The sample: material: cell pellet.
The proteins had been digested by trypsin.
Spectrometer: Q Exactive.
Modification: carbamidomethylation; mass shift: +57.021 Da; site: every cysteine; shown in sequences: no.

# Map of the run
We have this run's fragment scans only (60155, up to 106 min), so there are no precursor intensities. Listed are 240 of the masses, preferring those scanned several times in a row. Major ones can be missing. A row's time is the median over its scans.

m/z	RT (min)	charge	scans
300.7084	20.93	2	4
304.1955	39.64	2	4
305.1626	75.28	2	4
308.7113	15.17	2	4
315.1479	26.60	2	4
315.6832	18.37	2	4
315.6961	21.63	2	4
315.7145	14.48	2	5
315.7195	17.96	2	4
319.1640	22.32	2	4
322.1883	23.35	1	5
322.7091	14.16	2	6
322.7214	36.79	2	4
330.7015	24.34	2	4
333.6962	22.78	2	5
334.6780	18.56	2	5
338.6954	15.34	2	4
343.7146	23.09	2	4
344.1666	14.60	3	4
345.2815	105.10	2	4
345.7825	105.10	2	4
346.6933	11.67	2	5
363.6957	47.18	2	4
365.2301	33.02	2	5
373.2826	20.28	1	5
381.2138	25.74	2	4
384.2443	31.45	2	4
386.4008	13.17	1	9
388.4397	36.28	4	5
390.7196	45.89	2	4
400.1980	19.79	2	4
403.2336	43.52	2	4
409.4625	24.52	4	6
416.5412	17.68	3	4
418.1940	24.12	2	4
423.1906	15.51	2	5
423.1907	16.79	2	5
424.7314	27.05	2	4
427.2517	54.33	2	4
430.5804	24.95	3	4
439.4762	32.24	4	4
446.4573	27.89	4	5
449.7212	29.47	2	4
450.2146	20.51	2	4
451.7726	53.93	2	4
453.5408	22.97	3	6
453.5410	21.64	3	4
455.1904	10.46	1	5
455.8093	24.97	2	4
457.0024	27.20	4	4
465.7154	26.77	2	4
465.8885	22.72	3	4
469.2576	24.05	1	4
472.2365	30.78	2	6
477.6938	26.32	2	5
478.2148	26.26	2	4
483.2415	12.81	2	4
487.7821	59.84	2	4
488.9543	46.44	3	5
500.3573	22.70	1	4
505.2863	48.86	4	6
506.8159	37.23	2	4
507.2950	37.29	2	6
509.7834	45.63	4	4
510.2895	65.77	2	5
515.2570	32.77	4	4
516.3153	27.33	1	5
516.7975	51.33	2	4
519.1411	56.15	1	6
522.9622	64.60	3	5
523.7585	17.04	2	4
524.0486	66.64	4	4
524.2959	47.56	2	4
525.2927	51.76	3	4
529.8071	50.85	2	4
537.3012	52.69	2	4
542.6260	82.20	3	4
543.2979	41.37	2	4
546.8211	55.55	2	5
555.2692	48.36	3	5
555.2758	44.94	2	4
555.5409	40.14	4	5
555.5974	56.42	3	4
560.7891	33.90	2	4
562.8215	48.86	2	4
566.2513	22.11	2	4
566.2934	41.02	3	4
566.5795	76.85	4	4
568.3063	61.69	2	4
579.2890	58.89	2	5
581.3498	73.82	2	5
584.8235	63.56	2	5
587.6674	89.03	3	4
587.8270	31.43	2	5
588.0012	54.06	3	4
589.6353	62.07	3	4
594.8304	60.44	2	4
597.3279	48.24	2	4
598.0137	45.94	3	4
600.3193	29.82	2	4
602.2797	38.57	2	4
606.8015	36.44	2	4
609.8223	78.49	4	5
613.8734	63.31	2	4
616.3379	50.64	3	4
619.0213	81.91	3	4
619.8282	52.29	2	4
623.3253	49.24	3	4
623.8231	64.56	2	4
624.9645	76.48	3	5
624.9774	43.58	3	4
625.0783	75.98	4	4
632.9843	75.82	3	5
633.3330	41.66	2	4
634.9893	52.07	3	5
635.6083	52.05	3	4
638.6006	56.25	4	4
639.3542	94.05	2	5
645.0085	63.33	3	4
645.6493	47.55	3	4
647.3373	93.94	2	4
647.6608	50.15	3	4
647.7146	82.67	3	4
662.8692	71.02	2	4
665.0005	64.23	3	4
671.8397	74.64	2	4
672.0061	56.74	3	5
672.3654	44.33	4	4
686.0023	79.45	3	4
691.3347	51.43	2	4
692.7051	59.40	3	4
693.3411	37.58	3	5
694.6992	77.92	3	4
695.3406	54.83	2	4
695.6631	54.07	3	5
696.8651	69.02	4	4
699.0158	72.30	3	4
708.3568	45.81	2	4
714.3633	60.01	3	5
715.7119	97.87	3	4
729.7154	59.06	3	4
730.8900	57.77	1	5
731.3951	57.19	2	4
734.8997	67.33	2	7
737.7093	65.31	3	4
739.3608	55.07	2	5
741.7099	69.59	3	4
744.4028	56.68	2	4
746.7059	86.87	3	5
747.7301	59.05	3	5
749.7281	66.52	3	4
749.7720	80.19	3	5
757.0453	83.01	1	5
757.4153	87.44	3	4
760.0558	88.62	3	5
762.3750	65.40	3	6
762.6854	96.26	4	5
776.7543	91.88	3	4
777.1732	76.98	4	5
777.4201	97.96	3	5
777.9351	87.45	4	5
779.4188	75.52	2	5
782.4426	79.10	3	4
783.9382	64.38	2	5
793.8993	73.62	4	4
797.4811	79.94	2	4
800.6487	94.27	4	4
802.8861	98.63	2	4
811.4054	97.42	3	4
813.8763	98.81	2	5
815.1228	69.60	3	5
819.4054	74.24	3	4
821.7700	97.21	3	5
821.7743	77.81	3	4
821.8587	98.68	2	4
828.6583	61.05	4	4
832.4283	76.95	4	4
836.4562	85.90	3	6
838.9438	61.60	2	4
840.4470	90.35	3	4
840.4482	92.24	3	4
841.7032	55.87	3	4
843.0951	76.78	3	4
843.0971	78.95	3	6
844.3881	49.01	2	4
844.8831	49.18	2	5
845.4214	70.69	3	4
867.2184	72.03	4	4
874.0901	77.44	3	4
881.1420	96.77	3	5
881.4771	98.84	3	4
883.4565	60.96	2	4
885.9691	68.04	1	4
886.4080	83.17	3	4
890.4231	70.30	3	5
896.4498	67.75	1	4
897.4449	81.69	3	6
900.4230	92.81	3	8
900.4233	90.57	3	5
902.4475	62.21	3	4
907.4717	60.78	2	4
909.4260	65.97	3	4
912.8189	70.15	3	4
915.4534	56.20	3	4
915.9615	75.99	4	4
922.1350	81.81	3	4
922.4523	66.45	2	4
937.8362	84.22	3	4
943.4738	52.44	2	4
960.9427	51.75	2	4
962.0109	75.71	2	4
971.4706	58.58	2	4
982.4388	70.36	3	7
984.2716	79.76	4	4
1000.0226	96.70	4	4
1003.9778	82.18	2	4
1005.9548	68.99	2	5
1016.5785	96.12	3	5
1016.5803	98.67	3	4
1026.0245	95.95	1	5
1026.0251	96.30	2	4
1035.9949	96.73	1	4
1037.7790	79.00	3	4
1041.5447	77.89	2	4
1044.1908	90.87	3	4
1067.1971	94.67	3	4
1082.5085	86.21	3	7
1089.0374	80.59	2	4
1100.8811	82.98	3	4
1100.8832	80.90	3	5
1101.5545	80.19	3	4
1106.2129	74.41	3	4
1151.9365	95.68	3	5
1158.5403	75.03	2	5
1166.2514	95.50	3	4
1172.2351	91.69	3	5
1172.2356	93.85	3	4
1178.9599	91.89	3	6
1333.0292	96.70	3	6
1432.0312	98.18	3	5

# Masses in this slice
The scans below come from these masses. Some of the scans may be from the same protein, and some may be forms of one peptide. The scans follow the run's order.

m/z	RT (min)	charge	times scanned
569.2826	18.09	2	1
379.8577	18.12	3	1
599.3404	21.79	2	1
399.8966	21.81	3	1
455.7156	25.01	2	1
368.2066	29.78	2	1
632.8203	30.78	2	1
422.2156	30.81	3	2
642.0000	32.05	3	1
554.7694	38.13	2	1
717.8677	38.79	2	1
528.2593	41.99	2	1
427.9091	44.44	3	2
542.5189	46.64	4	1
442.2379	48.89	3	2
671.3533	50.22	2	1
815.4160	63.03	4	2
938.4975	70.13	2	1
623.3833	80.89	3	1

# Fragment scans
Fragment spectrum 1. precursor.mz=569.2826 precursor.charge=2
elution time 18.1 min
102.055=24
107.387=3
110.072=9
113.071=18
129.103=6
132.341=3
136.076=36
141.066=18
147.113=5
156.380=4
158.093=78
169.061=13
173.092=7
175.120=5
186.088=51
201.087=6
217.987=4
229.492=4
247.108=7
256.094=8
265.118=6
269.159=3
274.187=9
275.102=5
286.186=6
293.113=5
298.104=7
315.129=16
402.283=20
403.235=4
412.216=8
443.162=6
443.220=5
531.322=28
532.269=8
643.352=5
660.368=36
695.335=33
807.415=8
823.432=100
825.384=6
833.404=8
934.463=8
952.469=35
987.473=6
Assigned peaks:
823.432 y6+
158.093 a2+
186.088 b2+
660.368 y5+
136.076 Y immonium
952.469 y7+
531.322 y4+
102.055 E immonium
402.283 y3+
315.129 b3+
169.061 b2-NH3+
412.216 y6++
934.463 y7-H2O+
173.092 internal AE-CO
298.104 b3-NH3+
129.103 y1-H2O+
286.186 y2-NH3+
265.118 internal EY-CO
201.087 internal AE
293.113 internal EY
147.113 y1+
275.102 internal EY-H2O
ID: NAEYEEVRK (99%)
From: Nucleic acid-binding protein (FUT82_13300, A0A0B7GRU6, Treponema phagedenis)

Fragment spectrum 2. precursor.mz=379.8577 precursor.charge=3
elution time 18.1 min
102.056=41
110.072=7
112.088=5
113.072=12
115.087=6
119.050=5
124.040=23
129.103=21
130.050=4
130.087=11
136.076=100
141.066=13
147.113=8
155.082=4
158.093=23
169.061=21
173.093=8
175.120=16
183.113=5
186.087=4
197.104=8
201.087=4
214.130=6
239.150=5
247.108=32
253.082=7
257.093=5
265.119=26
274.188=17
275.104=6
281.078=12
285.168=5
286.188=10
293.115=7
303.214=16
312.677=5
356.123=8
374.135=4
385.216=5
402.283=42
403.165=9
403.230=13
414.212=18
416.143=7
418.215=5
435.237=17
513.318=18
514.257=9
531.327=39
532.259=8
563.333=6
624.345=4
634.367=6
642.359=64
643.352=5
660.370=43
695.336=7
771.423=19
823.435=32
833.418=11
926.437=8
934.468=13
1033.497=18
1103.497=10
The same neutral mass as scan 1, at another charge and at about the same time. Shared peaks include that scan's b2+, y1+, y3+, y4+, y5+ and y6+.
Assigned peaks:
136.076 Y immonium
642.359 y5-H2O+
660.370 y5+
402.283 y3+
102.056 E immonium
531.327 y4+
823.435 y6+
265.119 internal EY-CO
158.093 a2+
169.061 b2-NH3+
129.103 y1-H2O+
513.318 y4-H2O+
303.214 y2+
934.468 y7-H2O+
130.087 y1-NH3+
286.188 y2-NH3+
173.093 internal AE-CO
147.113 y1+
293.115 internal EY
275.104 internal EY-H2O
112.088 R-NH3 immonium
186.087 b2+
201.087 internal AE
ID: NAEYEEVRK (99%)
From: Nucleic acid-binding protein (FUT82_13300, A0A0B7GRU6, Treponema phagedenis)

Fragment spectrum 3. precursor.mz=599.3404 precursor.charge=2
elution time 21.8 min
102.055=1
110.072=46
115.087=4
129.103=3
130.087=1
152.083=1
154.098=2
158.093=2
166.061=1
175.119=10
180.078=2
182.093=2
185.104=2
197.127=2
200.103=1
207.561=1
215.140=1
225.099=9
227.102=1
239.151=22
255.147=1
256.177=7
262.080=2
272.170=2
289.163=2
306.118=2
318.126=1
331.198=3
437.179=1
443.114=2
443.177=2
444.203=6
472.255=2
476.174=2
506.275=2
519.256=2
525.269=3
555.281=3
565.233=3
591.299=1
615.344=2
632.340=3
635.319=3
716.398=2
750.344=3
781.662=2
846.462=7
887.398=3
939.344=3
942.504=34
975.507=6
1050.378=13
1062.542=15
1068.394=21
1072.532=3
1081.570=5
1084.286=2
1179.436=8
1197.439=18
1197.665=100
Assigned peaks:
1197.665 parent+
942.504 y9+
239.151 b2-NH3+
175.119 y1+
256.177 b2+
1081.570 y10-NH3+
716.398 y7+
158.093 y1-NH3+
102.055 E immonium
ID: VRPETIGQAAR (90%)
From: tRNA uridine 5-carboxymethylaminomethyl modification enzyme MnmG (mnmG, A0A0B7H0N6, Treponema phagedenis)
Looks chimeric with: HSETIITENR, charge 2, m/z 600.30; its peaks: b2+ 225.099, y2+ 289.163, y4+ 519.256, y5+ 632.340, y7+ 846.462, y8+ 975.507, y9+ 1062.542

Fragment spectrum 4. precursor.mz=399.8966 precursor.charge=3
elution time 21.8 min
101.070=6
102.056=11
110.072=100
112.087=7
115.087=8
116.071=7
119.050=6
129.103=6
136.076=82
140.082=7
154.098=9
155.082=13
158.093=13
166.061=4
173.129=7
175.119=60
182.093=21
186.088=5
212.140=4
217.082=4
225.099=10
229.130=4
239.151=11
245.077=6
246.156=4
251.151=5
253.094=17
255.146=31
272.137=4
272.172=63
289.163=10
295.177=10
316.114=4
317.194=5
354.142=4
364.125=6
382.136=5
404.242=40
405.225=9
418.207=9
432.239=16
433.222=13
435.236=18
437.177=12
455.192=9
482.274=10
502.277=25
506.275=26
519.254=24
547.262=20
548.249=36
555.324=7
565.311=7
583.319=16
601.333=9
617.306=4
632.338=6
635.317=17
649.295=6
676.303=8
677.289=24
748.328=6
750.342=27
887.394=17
Assigned peaks:
175.119 y1+
502.277 y5+
583.319 b5+
432.239 b8-H2O++
158.093 y1-NH3+
239.151 b2-NH3+
102.056 E immonium
482.274 b4+
112.087 R-NH3 immonium
565.311 b5-H2O+
555.324 a5+
101.070 Q immonium
317.194 y3+
229.130 y2-NH3+
246.156 y2+
ID: VRPETIGQAAR (99%)
From: tRNA uridine 5-carboxymethylaminomethyl modification enzyme MnmG (mnmG, A0A0B7H0N6, Treponema phagedenis)
Looks chimeric with: QAIHDEAYPR, charge 3, m/z 400.53; its peaks: y2+ 272.172, y3+ 435.236, y4+ 506.275, y5+ 635.317, y6+ 750.342

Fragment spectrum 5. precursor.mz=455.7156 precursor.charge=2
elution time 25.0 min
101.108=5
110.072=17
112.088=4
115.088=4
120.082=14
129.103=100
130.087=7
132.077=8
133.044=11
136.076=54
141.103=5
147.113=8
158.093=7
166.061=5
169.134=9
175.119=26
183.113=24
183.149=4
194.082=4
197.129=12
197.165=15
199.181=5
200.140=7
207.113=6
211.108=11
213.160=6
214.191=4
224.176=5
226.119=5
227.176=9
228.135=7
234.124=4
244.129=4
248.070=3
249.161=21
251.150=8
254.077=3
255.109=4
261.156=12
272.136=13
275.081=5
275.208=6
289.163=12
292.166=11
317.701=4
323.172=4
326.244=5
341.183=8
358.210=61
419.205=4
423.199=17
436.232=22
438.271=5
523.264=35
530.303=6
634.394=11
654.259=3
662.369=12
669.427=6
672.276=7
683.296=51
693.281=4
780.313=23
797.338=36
Assigned peaks:
683.296 y5+
797.338 y6+
523.264 y4+
175.119 y1+
780.313 y6-NH3+
436.232 y3+
120.082 F immonium
272.136 y2-NH3+
289.163 y2+
211.108 b2-NH3+
133.044 C(cam) immonium
228.135 b2+
158.093 y1-NH3+
200.140 a2+
112.088 R-NH3 immonium
419.205 y3-NH3+
ID: LNCSFNR (99%)
From: Leucine Rich Repeat protein (FUT82_07945, A0AAE6IVC8, Treponema phagedenis)

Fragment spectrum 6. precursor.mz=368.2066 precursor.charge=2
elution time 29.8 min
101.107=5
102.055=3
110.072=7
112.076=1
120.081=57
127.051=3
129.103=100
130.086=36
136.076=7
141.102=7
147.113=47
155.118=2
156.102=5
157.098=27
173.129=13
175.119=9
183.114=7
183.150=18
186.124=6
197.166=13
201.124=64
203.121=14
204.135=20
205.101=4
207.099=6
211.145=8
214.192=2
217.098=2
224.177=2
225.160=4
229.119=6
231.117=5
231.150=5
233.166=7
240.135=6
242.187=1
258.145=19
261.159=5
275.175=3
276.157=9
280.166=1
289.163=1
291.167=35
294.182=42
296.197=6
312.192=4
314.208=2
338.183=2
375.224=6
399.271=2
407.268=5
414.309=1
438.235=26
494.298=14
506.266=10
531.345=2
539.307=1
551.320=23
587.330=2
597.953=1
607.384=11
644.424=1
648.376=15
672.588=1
Assigned peaks:
129.103 y1-H2O+
120.081 F immonium
147.113 y1+
130.086 y1-NH3+
291.167 y3+
157.098 a2+
438.235 y4+
551.320 y5+
204.135 y2+
648.376 y6+
186.124 y2-H2O+
101.107 K immonium
280.166 b3-H2O+
ID: SPLFSGK (99%)
From: tRNA uridine 5-carboxymethylaminomethyl modification enzyme MnmG (mnmG, A0A0B7H0N6, Treponema phagedenis)

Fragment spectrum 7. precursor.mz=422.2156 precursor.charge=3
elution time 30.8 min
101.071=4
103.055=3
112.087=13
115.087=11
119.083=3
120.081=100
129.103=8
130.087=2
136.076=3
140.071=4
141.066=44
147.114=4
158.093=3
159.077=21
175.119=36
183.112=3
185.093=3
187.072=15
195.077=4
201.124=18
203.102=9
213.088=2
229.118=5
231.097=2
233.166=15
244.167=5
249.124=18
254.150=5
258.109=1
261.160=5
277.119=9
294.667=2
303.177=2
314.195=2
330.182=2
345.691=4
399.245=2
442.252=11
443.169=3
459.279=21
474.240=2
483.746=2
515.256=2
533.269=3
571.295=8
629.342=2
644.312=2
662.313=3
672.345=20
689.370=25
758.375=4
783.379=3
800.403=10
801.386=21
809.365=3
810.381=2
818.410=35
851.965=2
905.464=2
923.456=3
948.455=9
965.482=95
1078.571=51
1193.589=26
Assigned peaks:
120.081 F immonium
965.482 y7+
1078.571 y8+
175.119 y1+
818.410 y6+
1193.589 y9+
689.370 y5+
159.077 a2+
459.279 y3+
801.386 y6-NH3+
672.345 y5-NH3+
249.124 internal FE-CO
201.124 internal DL-CO
187.072 b2+
233.166 internal LF-CO
112.087 R-NH3 immonium
442.252 y3-NH3+
800.403 y6-H2O+
203.102 internal ET-CO
277.119 internal FE
948.455 y7-NH3+
571.295 y4-NH3+
229.118 internal DL
261.160 internal LF
101.071 Q immonium
158.093 y1-NH3+
231.097 internal ET
314.195 y2-NH3+
515.256 internal TEQR
294.667 y4++
213.088 internal ET-H2O
474.240 y7-H2O++
258.109 internal EQ
ID: ADLFETEQRR (99%)
From: Nucleic acid-binding protein (FUT82_13300, A0A0B7GRU6, Treponema phagedenis)

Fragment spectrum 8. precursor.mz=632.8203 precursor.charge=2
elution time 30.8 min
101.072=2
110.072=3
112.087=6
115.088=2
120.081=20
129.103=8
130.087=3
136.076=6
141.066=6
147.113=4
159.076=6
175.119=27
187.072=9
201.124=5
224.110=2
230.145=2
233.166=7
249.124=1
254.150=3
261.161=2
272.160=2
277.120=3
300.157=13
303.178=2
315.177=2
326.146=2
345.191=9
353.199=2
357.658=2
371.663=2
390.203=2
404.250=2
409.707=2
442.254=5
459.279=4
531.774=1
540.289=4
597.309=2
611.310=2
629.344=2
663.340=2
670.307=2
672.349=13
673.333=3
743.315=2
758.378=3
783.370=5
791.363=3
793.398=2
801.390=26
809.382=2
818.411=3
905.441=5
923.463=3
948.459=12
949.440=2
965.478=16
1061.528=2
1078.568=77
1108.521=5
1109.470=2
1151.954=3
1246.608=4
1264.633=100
The same neutral mass as scan 7, at another charge and at about the same time. Recurring here: that scan's b2+, y1+, y3+, y6+, y7+ and y8+.
Assigned peaks:
1264.633 parent+
1078.568 y8+
175.119 y1+
801.390 y6-NH3+
120.081 F immonium
965.478 y7+
300.157 b3+
672.349 y5-NH3+
948.459 y7-NH3+
345.191 y5++
187.072 b2+
233.166 internal LF-CO
112.087 R-NH3 immonium
159.076 a2+
442.254 y3-NH3+
459.279 y3+
818.411 y6+
277.120 internal FE
101.072 Q immonium
597.309 y9++
409.707 y6++
1061.528 y8-NH3+
261.161 internal LF
272.160 a3+
390.203 internal LFE
249.124 internal FE-CO
ID: ADLFETEQRR (99%)
From: Nucleic acid-binding protein (FUT82_13300, A0A0B7GRU6, Treponema phagedenis)

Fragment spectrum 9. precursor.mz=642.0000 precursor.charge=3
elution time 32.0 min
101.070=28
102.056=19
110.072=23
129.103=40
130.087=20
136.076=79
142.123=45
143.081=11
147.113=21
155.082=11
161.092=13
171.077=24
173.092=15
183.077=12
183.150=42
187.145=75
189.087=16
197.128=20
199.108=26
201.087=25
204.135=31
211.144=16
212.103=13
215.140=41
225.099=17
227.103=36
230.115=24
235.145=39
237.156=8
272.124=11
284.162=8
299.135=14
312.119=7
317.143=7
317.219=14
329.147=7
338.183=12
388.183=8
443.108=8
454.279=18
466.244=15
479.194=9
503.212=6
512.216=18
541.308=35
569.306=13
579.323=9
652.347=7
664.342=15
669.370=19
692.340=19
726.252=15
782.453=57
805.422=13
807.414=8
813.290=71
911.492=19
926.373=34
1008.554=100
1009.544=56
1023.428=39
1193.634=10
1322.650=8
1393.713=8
Assigned peaks:
1008.554 y9+
187.145 a2+
782.453 y7+
215.140 b2+
129.103 y1-H2O+
541.308 y5+
204.135 y2+
101.070 Q immonium
110.072 H immonium
147.113 y1+
197.128 b2-H2O+
130.087 y1-NH3+
911.492 y8+
102.056 E immonium
692.340 internal PELQSH
669.370 y6+
454.279 y4+
466.244 internal LQSH
317.219 y3+
338.183 internal SHI
272.124 internal AEA
1193.634 y11+
388.183 internal STQA
284.162 b3-H2O+
1393.713 y13+
329.147 internal QAE
652.347 y6-NH3+
ID: ITSTQAEANPELQSHIGK (99%)
From: tRNA uridine 5-carboxymethylaminomethyl modification enzyme MnmG (mnmG, A0A0B7H0N6, Treponema phagedenis)

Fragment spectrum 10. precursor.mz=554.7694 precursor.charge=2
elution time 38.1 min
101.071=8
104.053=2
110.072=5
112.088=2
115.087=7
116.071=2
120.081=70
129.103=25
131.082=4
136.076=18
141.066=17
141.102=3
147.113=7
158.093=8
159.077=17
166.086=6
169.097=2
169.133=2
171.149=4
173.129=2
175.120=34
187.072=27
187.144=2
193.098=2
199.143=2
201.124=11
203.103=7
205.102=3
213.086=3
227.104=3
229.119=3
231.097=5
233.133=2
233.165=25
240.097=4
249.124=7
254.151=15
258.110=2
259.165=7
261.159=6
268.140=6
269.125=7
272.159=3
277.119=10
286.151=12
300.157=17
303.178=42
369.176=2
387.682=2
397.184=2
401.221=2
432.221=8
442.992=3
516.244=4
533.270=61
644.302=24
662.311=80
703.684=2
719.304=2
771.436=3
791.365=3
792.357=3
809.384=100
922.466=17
Against scan 7, the neutral mass is about 156.10 Da lighter. The peaks in common include that scan's b2+ and y1+. Moved by the same mass: that scan's y3+ to 303.178 (y2+ here), y5+ to 533.270 (y4+ here), y6+ to 662.311 (y5+ here), y7+ to 809.384 (y6+ here), y8+ to 922.466 (y7+ here).
Assigned peaks:
809.384 y6+
662.311 y5+
120.081 F immonium
533.270 y4+
303.178 y2+
175.120 y1+
187.072 b2+
233.165 internal LF-CO
644.302 y5-H2O+
159.077 a2+
922.466 y7+
300.157 b3+
286.151 y2-NH3+
201.124 internal DL-CO
277.119 internal FE
158.093 y1-NH3+
432.221 y3+
101.071 Q immonium
249.124 internal FE-CO
203.103 internal ET-CO
261.159 internal LF
231.097 internal ET
516.244 y4-NH3+
240.097 internal EQ-H2O
791.365 y6-H2O+
213.086 internal ET-H2O
272.159 a3+
229.119 internal DL
792.357 y6-NH3+
258.110 internal EQ
112.088 R-NH3 immonium
ID: ADLFETEQR (99%)
From: Nucleic acid-binding protein (FUT82_13300, A0A0B7GRU6, Treponema phagedenis)

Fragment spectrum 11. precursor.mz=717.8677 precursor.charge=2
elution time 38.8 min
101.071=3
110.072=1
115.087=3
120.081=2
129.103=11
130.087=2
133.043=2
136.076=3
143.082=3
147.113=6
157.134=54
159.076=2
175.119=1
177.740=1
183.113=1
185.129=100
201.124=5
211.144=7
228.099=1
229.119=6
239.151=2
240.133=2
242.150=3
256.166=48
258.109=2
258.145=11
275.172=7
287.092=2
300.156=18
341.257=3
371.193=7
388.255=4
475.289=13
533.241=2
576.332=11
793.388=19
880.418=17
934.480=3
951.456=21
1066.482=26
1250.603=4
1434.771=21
Assigned peaks:
185.129 b2+
157.134 a2+
256.166 b3+
1066.482 y10+
951.456 y9+
793.388 y7+
300.156 internal ALD
880.418 y8+
475.289 y4+
258.145 y2-NH3+
129.103 y1-H2O+
576.332 y5+
371.193 internal AALD
275.172 y2+
229.119 internal LD
147.113 y1+
201.124 internal SL
1250.603 y12+
388.255 y3+
242.150 internal LQ
143.082 internal AA
115.087 internal AA-CO
101.071 Q immonium
133.043 C(cam) immonium
130.087 y1-NH3+
159.076 internal AS
183.113 internal SL-H2O
ID: LAALDASGCTSLQK (99%)
From: Leucine Rich Repeat protein (FUT82_07945, A0AAE6IVC8, Treponema phagedenis)

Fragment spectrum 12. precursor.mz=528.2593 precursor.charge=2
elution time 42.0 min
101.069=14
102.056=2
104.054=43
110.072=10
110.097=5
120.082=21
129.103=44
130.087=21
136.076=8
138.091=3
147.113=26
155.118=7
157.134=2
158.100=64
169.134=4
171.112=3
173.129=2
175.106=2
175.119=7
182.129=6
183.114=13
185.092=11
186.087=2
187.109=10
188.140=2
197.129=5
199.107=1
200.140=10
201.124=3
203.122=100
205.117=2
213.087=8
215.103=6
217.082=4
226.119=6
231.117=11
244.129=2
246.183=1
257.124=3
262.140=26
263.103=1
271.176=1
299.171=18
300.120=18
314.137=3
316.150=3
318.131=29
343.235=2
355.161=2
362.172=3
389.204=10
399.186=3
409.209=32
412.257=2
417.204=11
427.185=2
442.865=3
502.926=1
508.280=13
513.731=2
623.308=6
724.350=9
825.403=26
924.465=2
Assigned peaks:
203.122 a2+
129.103 y1-H2O+
104.054 M immonium
409.209 y3+
318.131 internal TTD
825.403 y7+
262.140 y2+
147.113 y1+
120.082 F immonium
130.087 y1-NH3+
300.120 internal TTD-H2O
183.114 internal VT-H2O
508.280 y4+
231.117 b2+
187.109 internal DV-CO
724.350 y6+
215.103 internal DV
623.308 y5+
217.082 internal TD
201.124 internal VT
316.150 internal TDV
362.172 internal DVF
244.129 y2-H2O+
173.129 internal VT-CO
924.465 y8+
263.103 internal FD
ID: MVTTDVFDK (99%)
From: Nucleic acid-binding protein (FUT82_13300, A0A0B7GRU6, Treponema phagedenis)

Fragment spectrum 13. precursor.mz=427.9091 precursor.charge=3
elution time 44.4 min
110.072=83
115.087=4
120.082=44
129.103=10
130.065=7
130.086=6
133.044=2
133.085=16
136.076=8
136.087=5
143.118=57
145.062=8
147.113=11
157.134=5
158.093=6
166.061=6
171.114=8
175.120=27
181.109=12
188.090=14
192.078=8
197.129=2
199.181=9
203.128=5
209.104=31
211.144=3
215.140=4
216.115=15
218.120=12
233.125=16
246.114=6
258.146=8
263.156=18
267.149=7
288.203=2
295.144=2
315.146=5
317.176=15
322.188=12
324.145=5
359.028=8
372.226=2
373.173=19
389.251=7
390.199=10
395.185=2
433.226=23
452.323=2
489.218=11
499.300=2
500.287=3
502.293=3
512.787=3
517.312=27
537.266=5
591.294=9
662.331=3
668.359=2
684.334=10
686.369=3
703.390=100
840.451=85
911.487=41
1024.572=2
Assigned peaks:
703.390 y5+
840.451 y6+
110.072 H immonium
143.118 internal GI-CO
911.487 y7+
209.104 internal AH
175.120 y1+
517.312 y4+
322.188 internal IAH
181.109 internal AH-CO
258.146 b3+
145.062 b2+
171.114 internal GI
389.251 y3+
158.093 y1-NH3+
324.145 internal HW
315.146 internal WQ
215.140 internal TL
500.287 y4-NH3+
512.787 y8++
686.369 y5-NH3+
197.129 internal TL-H2O
1024.572 y8+
372.226 y3-NH3+
395.185 internal AHW
288.203 y2+
499.300 y4-H2O+
ID: SGIIAHWQTLR (99%)
From: tRNA uridine 5-carboxymethylaminomethyl modification enzyme MnmG (mnmG, A0A0B7H0N6, Treponema phagedenis)

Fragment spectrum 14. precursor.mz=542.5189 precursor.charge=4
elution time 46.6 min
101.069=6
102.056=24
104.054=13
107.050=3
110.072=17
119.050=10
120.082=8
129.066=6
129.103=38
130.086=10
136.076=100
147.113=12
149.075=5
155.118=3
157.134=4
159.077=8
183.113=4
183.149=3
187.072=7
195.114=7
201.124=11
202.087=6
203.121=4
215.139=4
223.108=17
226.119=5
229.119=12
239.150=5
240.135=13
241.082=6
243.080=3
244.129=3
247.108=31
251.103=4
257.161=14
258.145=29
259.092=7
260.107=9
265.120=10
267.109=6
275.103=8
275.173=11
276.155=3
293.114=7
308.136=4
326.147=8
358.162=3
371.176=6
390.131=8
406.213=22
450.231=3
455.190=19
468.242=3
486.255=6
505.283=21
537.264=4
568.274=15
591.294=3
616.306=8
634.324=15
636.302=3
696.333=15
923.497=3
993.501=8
Assigned peaks:
136.076 Y immonium
129.103 y1-H2O+
258.145 y2-H2O+
102.056 a1+
147.113 y1+
130.086 y1-NH3+
265.120 a2+
390.131 b3-H2O+
275.103 b2-H2O+
293.114 b2+
486.255 internal LDKE
537.264 y9-NH3++
276.155 y2+
ID: EYDALDKEIQEATKQEEK (60%) or something unlisted (40%)
From: Nucleic acid-binding protein (FUT82_13300, A0A0B7GRU6, Treponema phagedenis), if the peptide is right
Looks chimeric with: TSHEIQKVEEVSYEVMQK, charge 4, m/z 541.77; its peaks: y2+ 275.173, b3+ 326.147, y3+ 406.213, b4+ 455.190, y4+ 505.283, b5+ 568.274, y5+ 634.324, b6+ 696.333, b8+ 923.497

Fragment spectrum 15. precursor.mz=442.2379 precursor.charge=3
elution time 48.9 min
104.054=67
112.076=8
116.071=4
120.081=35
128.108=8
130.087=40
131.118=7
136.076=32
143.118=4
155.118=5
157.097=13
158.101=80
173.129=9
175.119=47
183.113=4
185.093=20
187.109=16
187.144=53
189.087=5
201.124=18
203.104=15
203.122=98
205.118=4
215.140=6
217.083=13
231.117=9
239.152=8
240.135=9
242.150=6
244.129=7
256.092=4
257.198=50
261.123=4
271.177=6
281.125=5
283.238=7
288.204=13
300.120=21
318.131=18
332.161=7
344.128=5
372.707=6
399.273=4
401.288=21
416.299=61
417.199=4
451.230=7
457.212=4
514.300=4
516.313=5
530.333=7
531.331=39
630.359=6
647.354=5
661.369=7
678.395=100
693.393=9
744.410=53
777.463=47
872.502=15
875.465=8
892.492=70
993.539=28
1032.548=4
Relative to scan 12, this peptide measures about 269.19 Da heavier. The peaks in common include scan 12's b2+. Moved by the same mass: that scan's y1+ to 416.299 (y3+ here), y2+ to 531.331 (y4+ here), y3+ to 678.395 (y5+ here), y4+ to 777.463 (y6+ here), y5+ to 892.492 (y7+ here).
Assigned peaks:
678.395 y5+
203.122 a2+
892.492 y7+
104.054 M immonium
416.299 y3+
777.463 y6+
175.119 y1+
531.331 y4+
120.081 F immonium
993.539 y8+
300.120 internal TTD-H2O
185.093 internal TT-H2O
201.124 internal VT
318.131 internal TTD
203.104 internal TT
288.204 y2+
217.083 internal TD
173.129 internal VT-CO
231.117 b2+
875.465 y7-NH3+
332.161 b3+
244.129 internal DK
661.369 y5-NH3+
271.177 y2-NH3+
189.087 internal TD-CO
417.199 internal VTTD
514.300 y4-NH3+
399.273 y3-NH3+
183.113 internal VT-H2O
ID: MVTTDVFDKLR (99%)
From: Nucleic acid-binding protein (FUT82_13300, A0A0B7GRU6, Treponema phagedenis)
Looks chimeric with: KPYAAVYEILR, charge 3, m/z 441.59; its peaks: y3+ 401.288, y4+ 530.333, b6+ 630.359, y5+ 693.393

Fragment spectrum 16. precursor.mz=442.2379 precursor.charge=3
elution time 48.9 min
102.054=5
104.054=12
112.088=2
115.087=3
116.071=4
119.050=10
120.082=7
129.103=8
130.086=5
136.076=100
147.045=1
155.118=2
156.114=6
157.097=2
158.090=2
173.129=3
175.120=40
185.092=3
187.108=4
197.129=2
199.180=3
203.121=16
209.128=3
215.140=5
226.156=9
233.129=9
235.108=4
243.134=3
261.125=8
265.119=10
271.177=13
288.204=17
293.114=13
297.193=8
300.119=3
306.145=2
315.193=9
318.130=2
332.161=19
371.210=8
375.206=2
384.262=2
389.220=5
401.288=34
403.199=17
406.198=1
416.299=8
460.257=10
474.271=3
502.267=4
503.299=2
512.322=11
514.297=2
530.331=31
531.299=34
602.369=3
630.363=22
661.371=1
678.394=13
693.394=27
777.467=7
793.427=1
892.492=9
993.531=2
The same precursor as scan 15 and at about the same time. Shared peaks include that scan's b3+, y1+, y2+, y3+, y5+, y6+, y7+ and y8+.
Assigned peaks:
175.120 y1+
332.161 b3+
288.204 y2+
203.121 a2+
271.177 y2-NH3+
678.394 y5+
104.054 M immonium
892.492 y7+
416.299 y3+
777.467 y6+
120.082 F immonium
300.119 internal TTD-H2O
318.130 internal TTD
112.088 R-NH3 immonium
158.090 y1-NH3+
993.531 y8+
514.297 y4-NH3+
661.371 y5-NH3+
ID: MVTTDVFDKLR (99%)
From: Nucleic acid-binding protein (FUT82_13300, A0A0B7GRU6, Treponema phagedenis)
Looks chimeric with: KPYAAVYEILR, charge 3, m/z 441.59; its peaks: b2+ 226.156, b3+ 389.220, y3+ 401.288, b4+ 460.257, y4+ 530.331, b6+ 630.363, y5+ 693.394, b7+ 793.427

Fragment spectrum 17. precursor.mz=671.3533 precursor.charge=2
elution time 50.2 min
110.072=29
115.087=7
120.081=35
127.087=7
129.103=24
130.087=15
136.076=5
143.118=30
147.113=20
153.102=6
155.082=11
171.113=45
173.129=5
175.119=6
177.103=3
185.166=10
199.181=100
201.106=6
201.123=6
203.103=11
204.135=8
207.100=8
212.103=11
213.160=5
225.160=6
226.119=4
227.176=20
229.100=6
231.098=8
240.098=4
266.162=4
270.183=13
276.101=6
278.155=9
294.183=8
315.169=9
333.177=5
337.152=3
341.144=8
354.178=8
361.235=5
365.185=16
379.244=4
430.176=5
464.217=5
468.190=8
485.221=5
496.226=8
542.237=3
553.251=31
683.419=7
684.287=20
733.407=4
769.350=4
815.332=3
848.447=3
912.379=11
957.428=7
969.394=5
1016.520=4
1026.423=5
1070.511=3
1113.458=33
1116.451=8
Assigned peaks:
171.113 b2+
120.081 F immonium
143.118 a2+
129.103 y1-H2O+
147.113 y1+
130.087 y1-NH3+
270.183 b3+
315.169 y3-H2O+
204.135 y2+
957.428 y9+
153.102 b2-H2O+
333.177 y3+
464.217 y4+
769.350 y7+
1070.511 y10+
ID: AVVLSTGTFMEGK with an M+2 precursor (99%)
From: tRNA uridine 5-carboxymethylaminomethyl modification enzyme MnmG (mnmG, A0A0B7H0N6, Treponema phagedenis)

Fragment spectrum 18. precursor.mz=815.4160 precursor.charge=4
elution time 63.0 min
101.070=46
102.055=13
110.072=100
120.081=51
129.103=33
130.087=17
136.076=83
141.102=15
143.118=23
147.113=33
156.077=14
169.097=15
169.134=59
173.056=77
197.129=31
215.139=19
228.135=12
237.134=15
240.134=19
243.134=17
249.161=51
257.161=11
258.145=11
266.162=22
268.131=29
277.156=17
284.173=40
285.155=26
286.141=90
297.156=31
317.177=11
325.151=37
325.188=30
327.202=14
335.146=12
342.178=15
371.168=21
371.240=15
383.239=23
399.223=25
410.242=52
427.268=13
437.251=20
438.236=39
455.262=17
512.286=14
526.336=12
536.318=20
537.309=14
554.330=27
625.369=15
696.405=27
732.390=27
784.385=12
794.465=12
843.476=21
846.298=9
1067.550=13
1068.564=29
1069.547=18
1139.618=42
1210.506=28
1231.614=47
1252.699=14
Assigned peaks:
110.072 H immonium
410.242 a5+
120.081 F immonium
101.070 Q immonium
1139.618 y10+
284.173 y2+
438.236 b5+
325.151 b4+
147.113 y1+
129.103 y1-H2O+
297.156 a4+
325.188 internal PVQ
268.131 b3+
696.405 y6+
285.155 internal VQG
383.239 y3+
266.162 y2-H2O+
843.476 y7+
240.134 a3+
130.087 y1-NH3+
625.369 y5+
537.309 b6+
327.202 internal GVGI
1252.699 y11+
512.286 y4+
102.055 E immonium
ID: (-17.03)-QGVGIVPVQGNICSGCHM(+15.99)ILPAQFAIEVHK (90%)
From: Nucleic acid-binding protein (FUT82_13300, A0A0B7GRU6, Treponema phagedenis)

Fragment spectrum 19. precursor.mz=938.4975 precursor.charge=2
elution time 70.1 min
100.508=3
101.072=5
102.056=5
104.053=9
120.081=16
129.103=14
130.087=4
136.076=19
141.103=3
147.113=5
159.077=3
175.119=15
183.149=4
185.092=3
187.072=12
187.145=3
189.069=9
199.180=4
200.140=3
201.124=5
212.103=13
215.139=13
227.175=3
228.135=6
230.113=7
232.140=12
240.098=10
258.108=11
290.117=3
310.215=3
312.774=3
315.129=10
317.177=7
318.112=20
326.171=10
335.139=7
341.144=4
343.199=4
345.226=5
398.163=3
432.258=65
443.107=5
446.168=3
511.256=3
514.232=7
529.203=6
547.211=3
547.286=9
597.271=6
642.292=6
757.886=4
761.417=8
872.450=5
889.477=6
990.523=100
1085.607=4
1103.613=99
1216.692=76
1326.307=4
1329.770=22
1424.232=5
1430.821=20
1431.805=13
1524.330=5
Assigned peaks:
990.523 y9+
1103.613 y10+
1216.692 y11+
432.258 y4+
1329.770 y12+
1430.821 y13+
318.112 b3+
175.119 y1+
212.103 internal QT-H2O
215.139 internal TL
232.140 y2+
187.072 internal GE
258.108 internal EQ
315.129 internal GEQ
240.098 internal EQ-H2O
547.286 y5+
104.053 M immonium
189.069 b2+
761.417 y7+
230.113 internal QT
889.477 y8+
642.292 b6-H2O+
529.203 b5-H2O+
101.072 Q immonium
345.226 y3+
102.056 E immonium
872.450 y8-NH3+
201.124 internal SI
1085.607 y10-H2O+
343.199 internal QTL
199.180 internal LL-CO
187.145 internal TL-CO
446.168 b4+
227.175 internal LL
290.117 a3+
547.211 b5+
159.077 internal GE-CO
ID: MGEQTLLITQTIDSIGR (99%)
From: tRNA uridine 5-carboxymethylaminomethyl modification enzyme MnmG (mnmG, A0A0B7H0N6, Treponema phagedenis)

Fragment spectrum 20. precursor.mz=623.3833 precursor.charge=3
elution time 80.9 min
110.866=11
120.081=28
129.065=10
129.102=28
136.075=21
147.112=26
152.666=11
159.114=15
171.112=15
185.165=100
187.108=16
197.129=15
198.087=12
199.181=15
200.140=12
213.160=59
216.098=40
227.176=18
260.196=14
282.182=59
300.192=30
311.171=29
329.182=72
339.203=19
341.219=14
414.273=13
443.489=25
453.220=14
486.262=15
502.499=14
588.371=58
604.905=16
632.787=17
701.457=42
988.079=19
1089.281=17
Assigned peaks: nothing assigned
ID: none found

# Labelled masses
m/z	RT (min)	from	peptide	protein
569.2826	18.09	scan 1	NAEYEEVRK	Nucleic acid-binding protein (A0A0B7GRU6)
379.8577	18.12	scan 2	NAEYEEVRK	Nucleic acid-binding protein (A0A0B7GRU6)
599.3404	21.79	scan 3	VRPETIGQAAR	mnmG
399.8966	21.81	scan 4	VRPETIGQAAR	mnmG
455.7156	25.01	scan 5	LNCSFNR	Leucine Rich Repeat protein (A0AAE6IVC8)
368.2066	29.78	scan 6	SPLFSGK	mnmG
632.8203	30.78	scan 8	ADLFETEQRR	Nucleic acid-binding protein (A0A0B7GRU6)
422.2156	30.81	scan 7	ADLFETEQRR	Nucleic acid-binding protein (A0A0B7GRU6)
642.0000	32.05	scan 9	ITSTQAEANPELQSHIGK	mnmG
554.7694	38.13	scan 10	ADLFETEQR	Nucleic acid-binding protein (A0A0B7GRU6)
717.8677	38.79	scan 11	LAALDASGCTSLQK	Leucine Rich Repeat protein (A0AAE6IVC8)
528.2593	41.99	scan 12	MVTTDVFDK	Nucleic acid-binding protein (A0A0B7GRU6)
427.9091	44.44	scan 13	SGIIAHWQTLR	mnmG
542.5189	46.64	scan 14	EYDALDKEIQEATKQEEK (uncertain)	Nucleic acid-binding protein (A0A0B7GRU6), if the peptide is right
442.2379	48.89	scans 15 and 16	MVTTDVFDKLR	Nucleic acid-binding protein (A0A0B7GRU6)
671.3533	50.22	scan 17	AVVLSTGTFMEGK with an M+2 precursor	mnmG
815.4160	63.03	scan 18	(-17.03)-QGVGIVPVQGNICSGCHM(+15.99)ILPAQFAIEVHK	Nucleic acid-binding protein (A0A0B7GRU6)
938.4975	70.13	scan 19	MGEQTLLITQTIDSIGR	mnmG
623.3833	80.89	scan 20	unknown	-

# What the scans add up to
- Scans 1, 2, 7, 8, 10, 12, 15, 16 and 18: 6 peptides of Nucleic acid-binding protein (FUT82_13300, A0A0B7GRU6, Treponema phagedenis). These scans cover residues 1-11, 52-60, 67-76 and 189-218 of its 272 residues. Scan 14 may belong here too.
- Scans 3, 4, 6, 9, 13, 17 and 19: 6 peptides of tRNA uridine 5-carboxymethylaminomethyl modification enzyme MnmG (mnmG, A0A0B7H0N6, Treponema phagedenis). These scans cover residues 29-45, 160-172, 271-277, 489-517 and 602-612 of its 629 residues.
- Scans 5 and 11: 2 peptides of Leucine Rich Repeat protein (FUT82_07945, A0AAE6IVC8, Treponema phagedenis). These scans cover residues 253-273 of its 347 residues.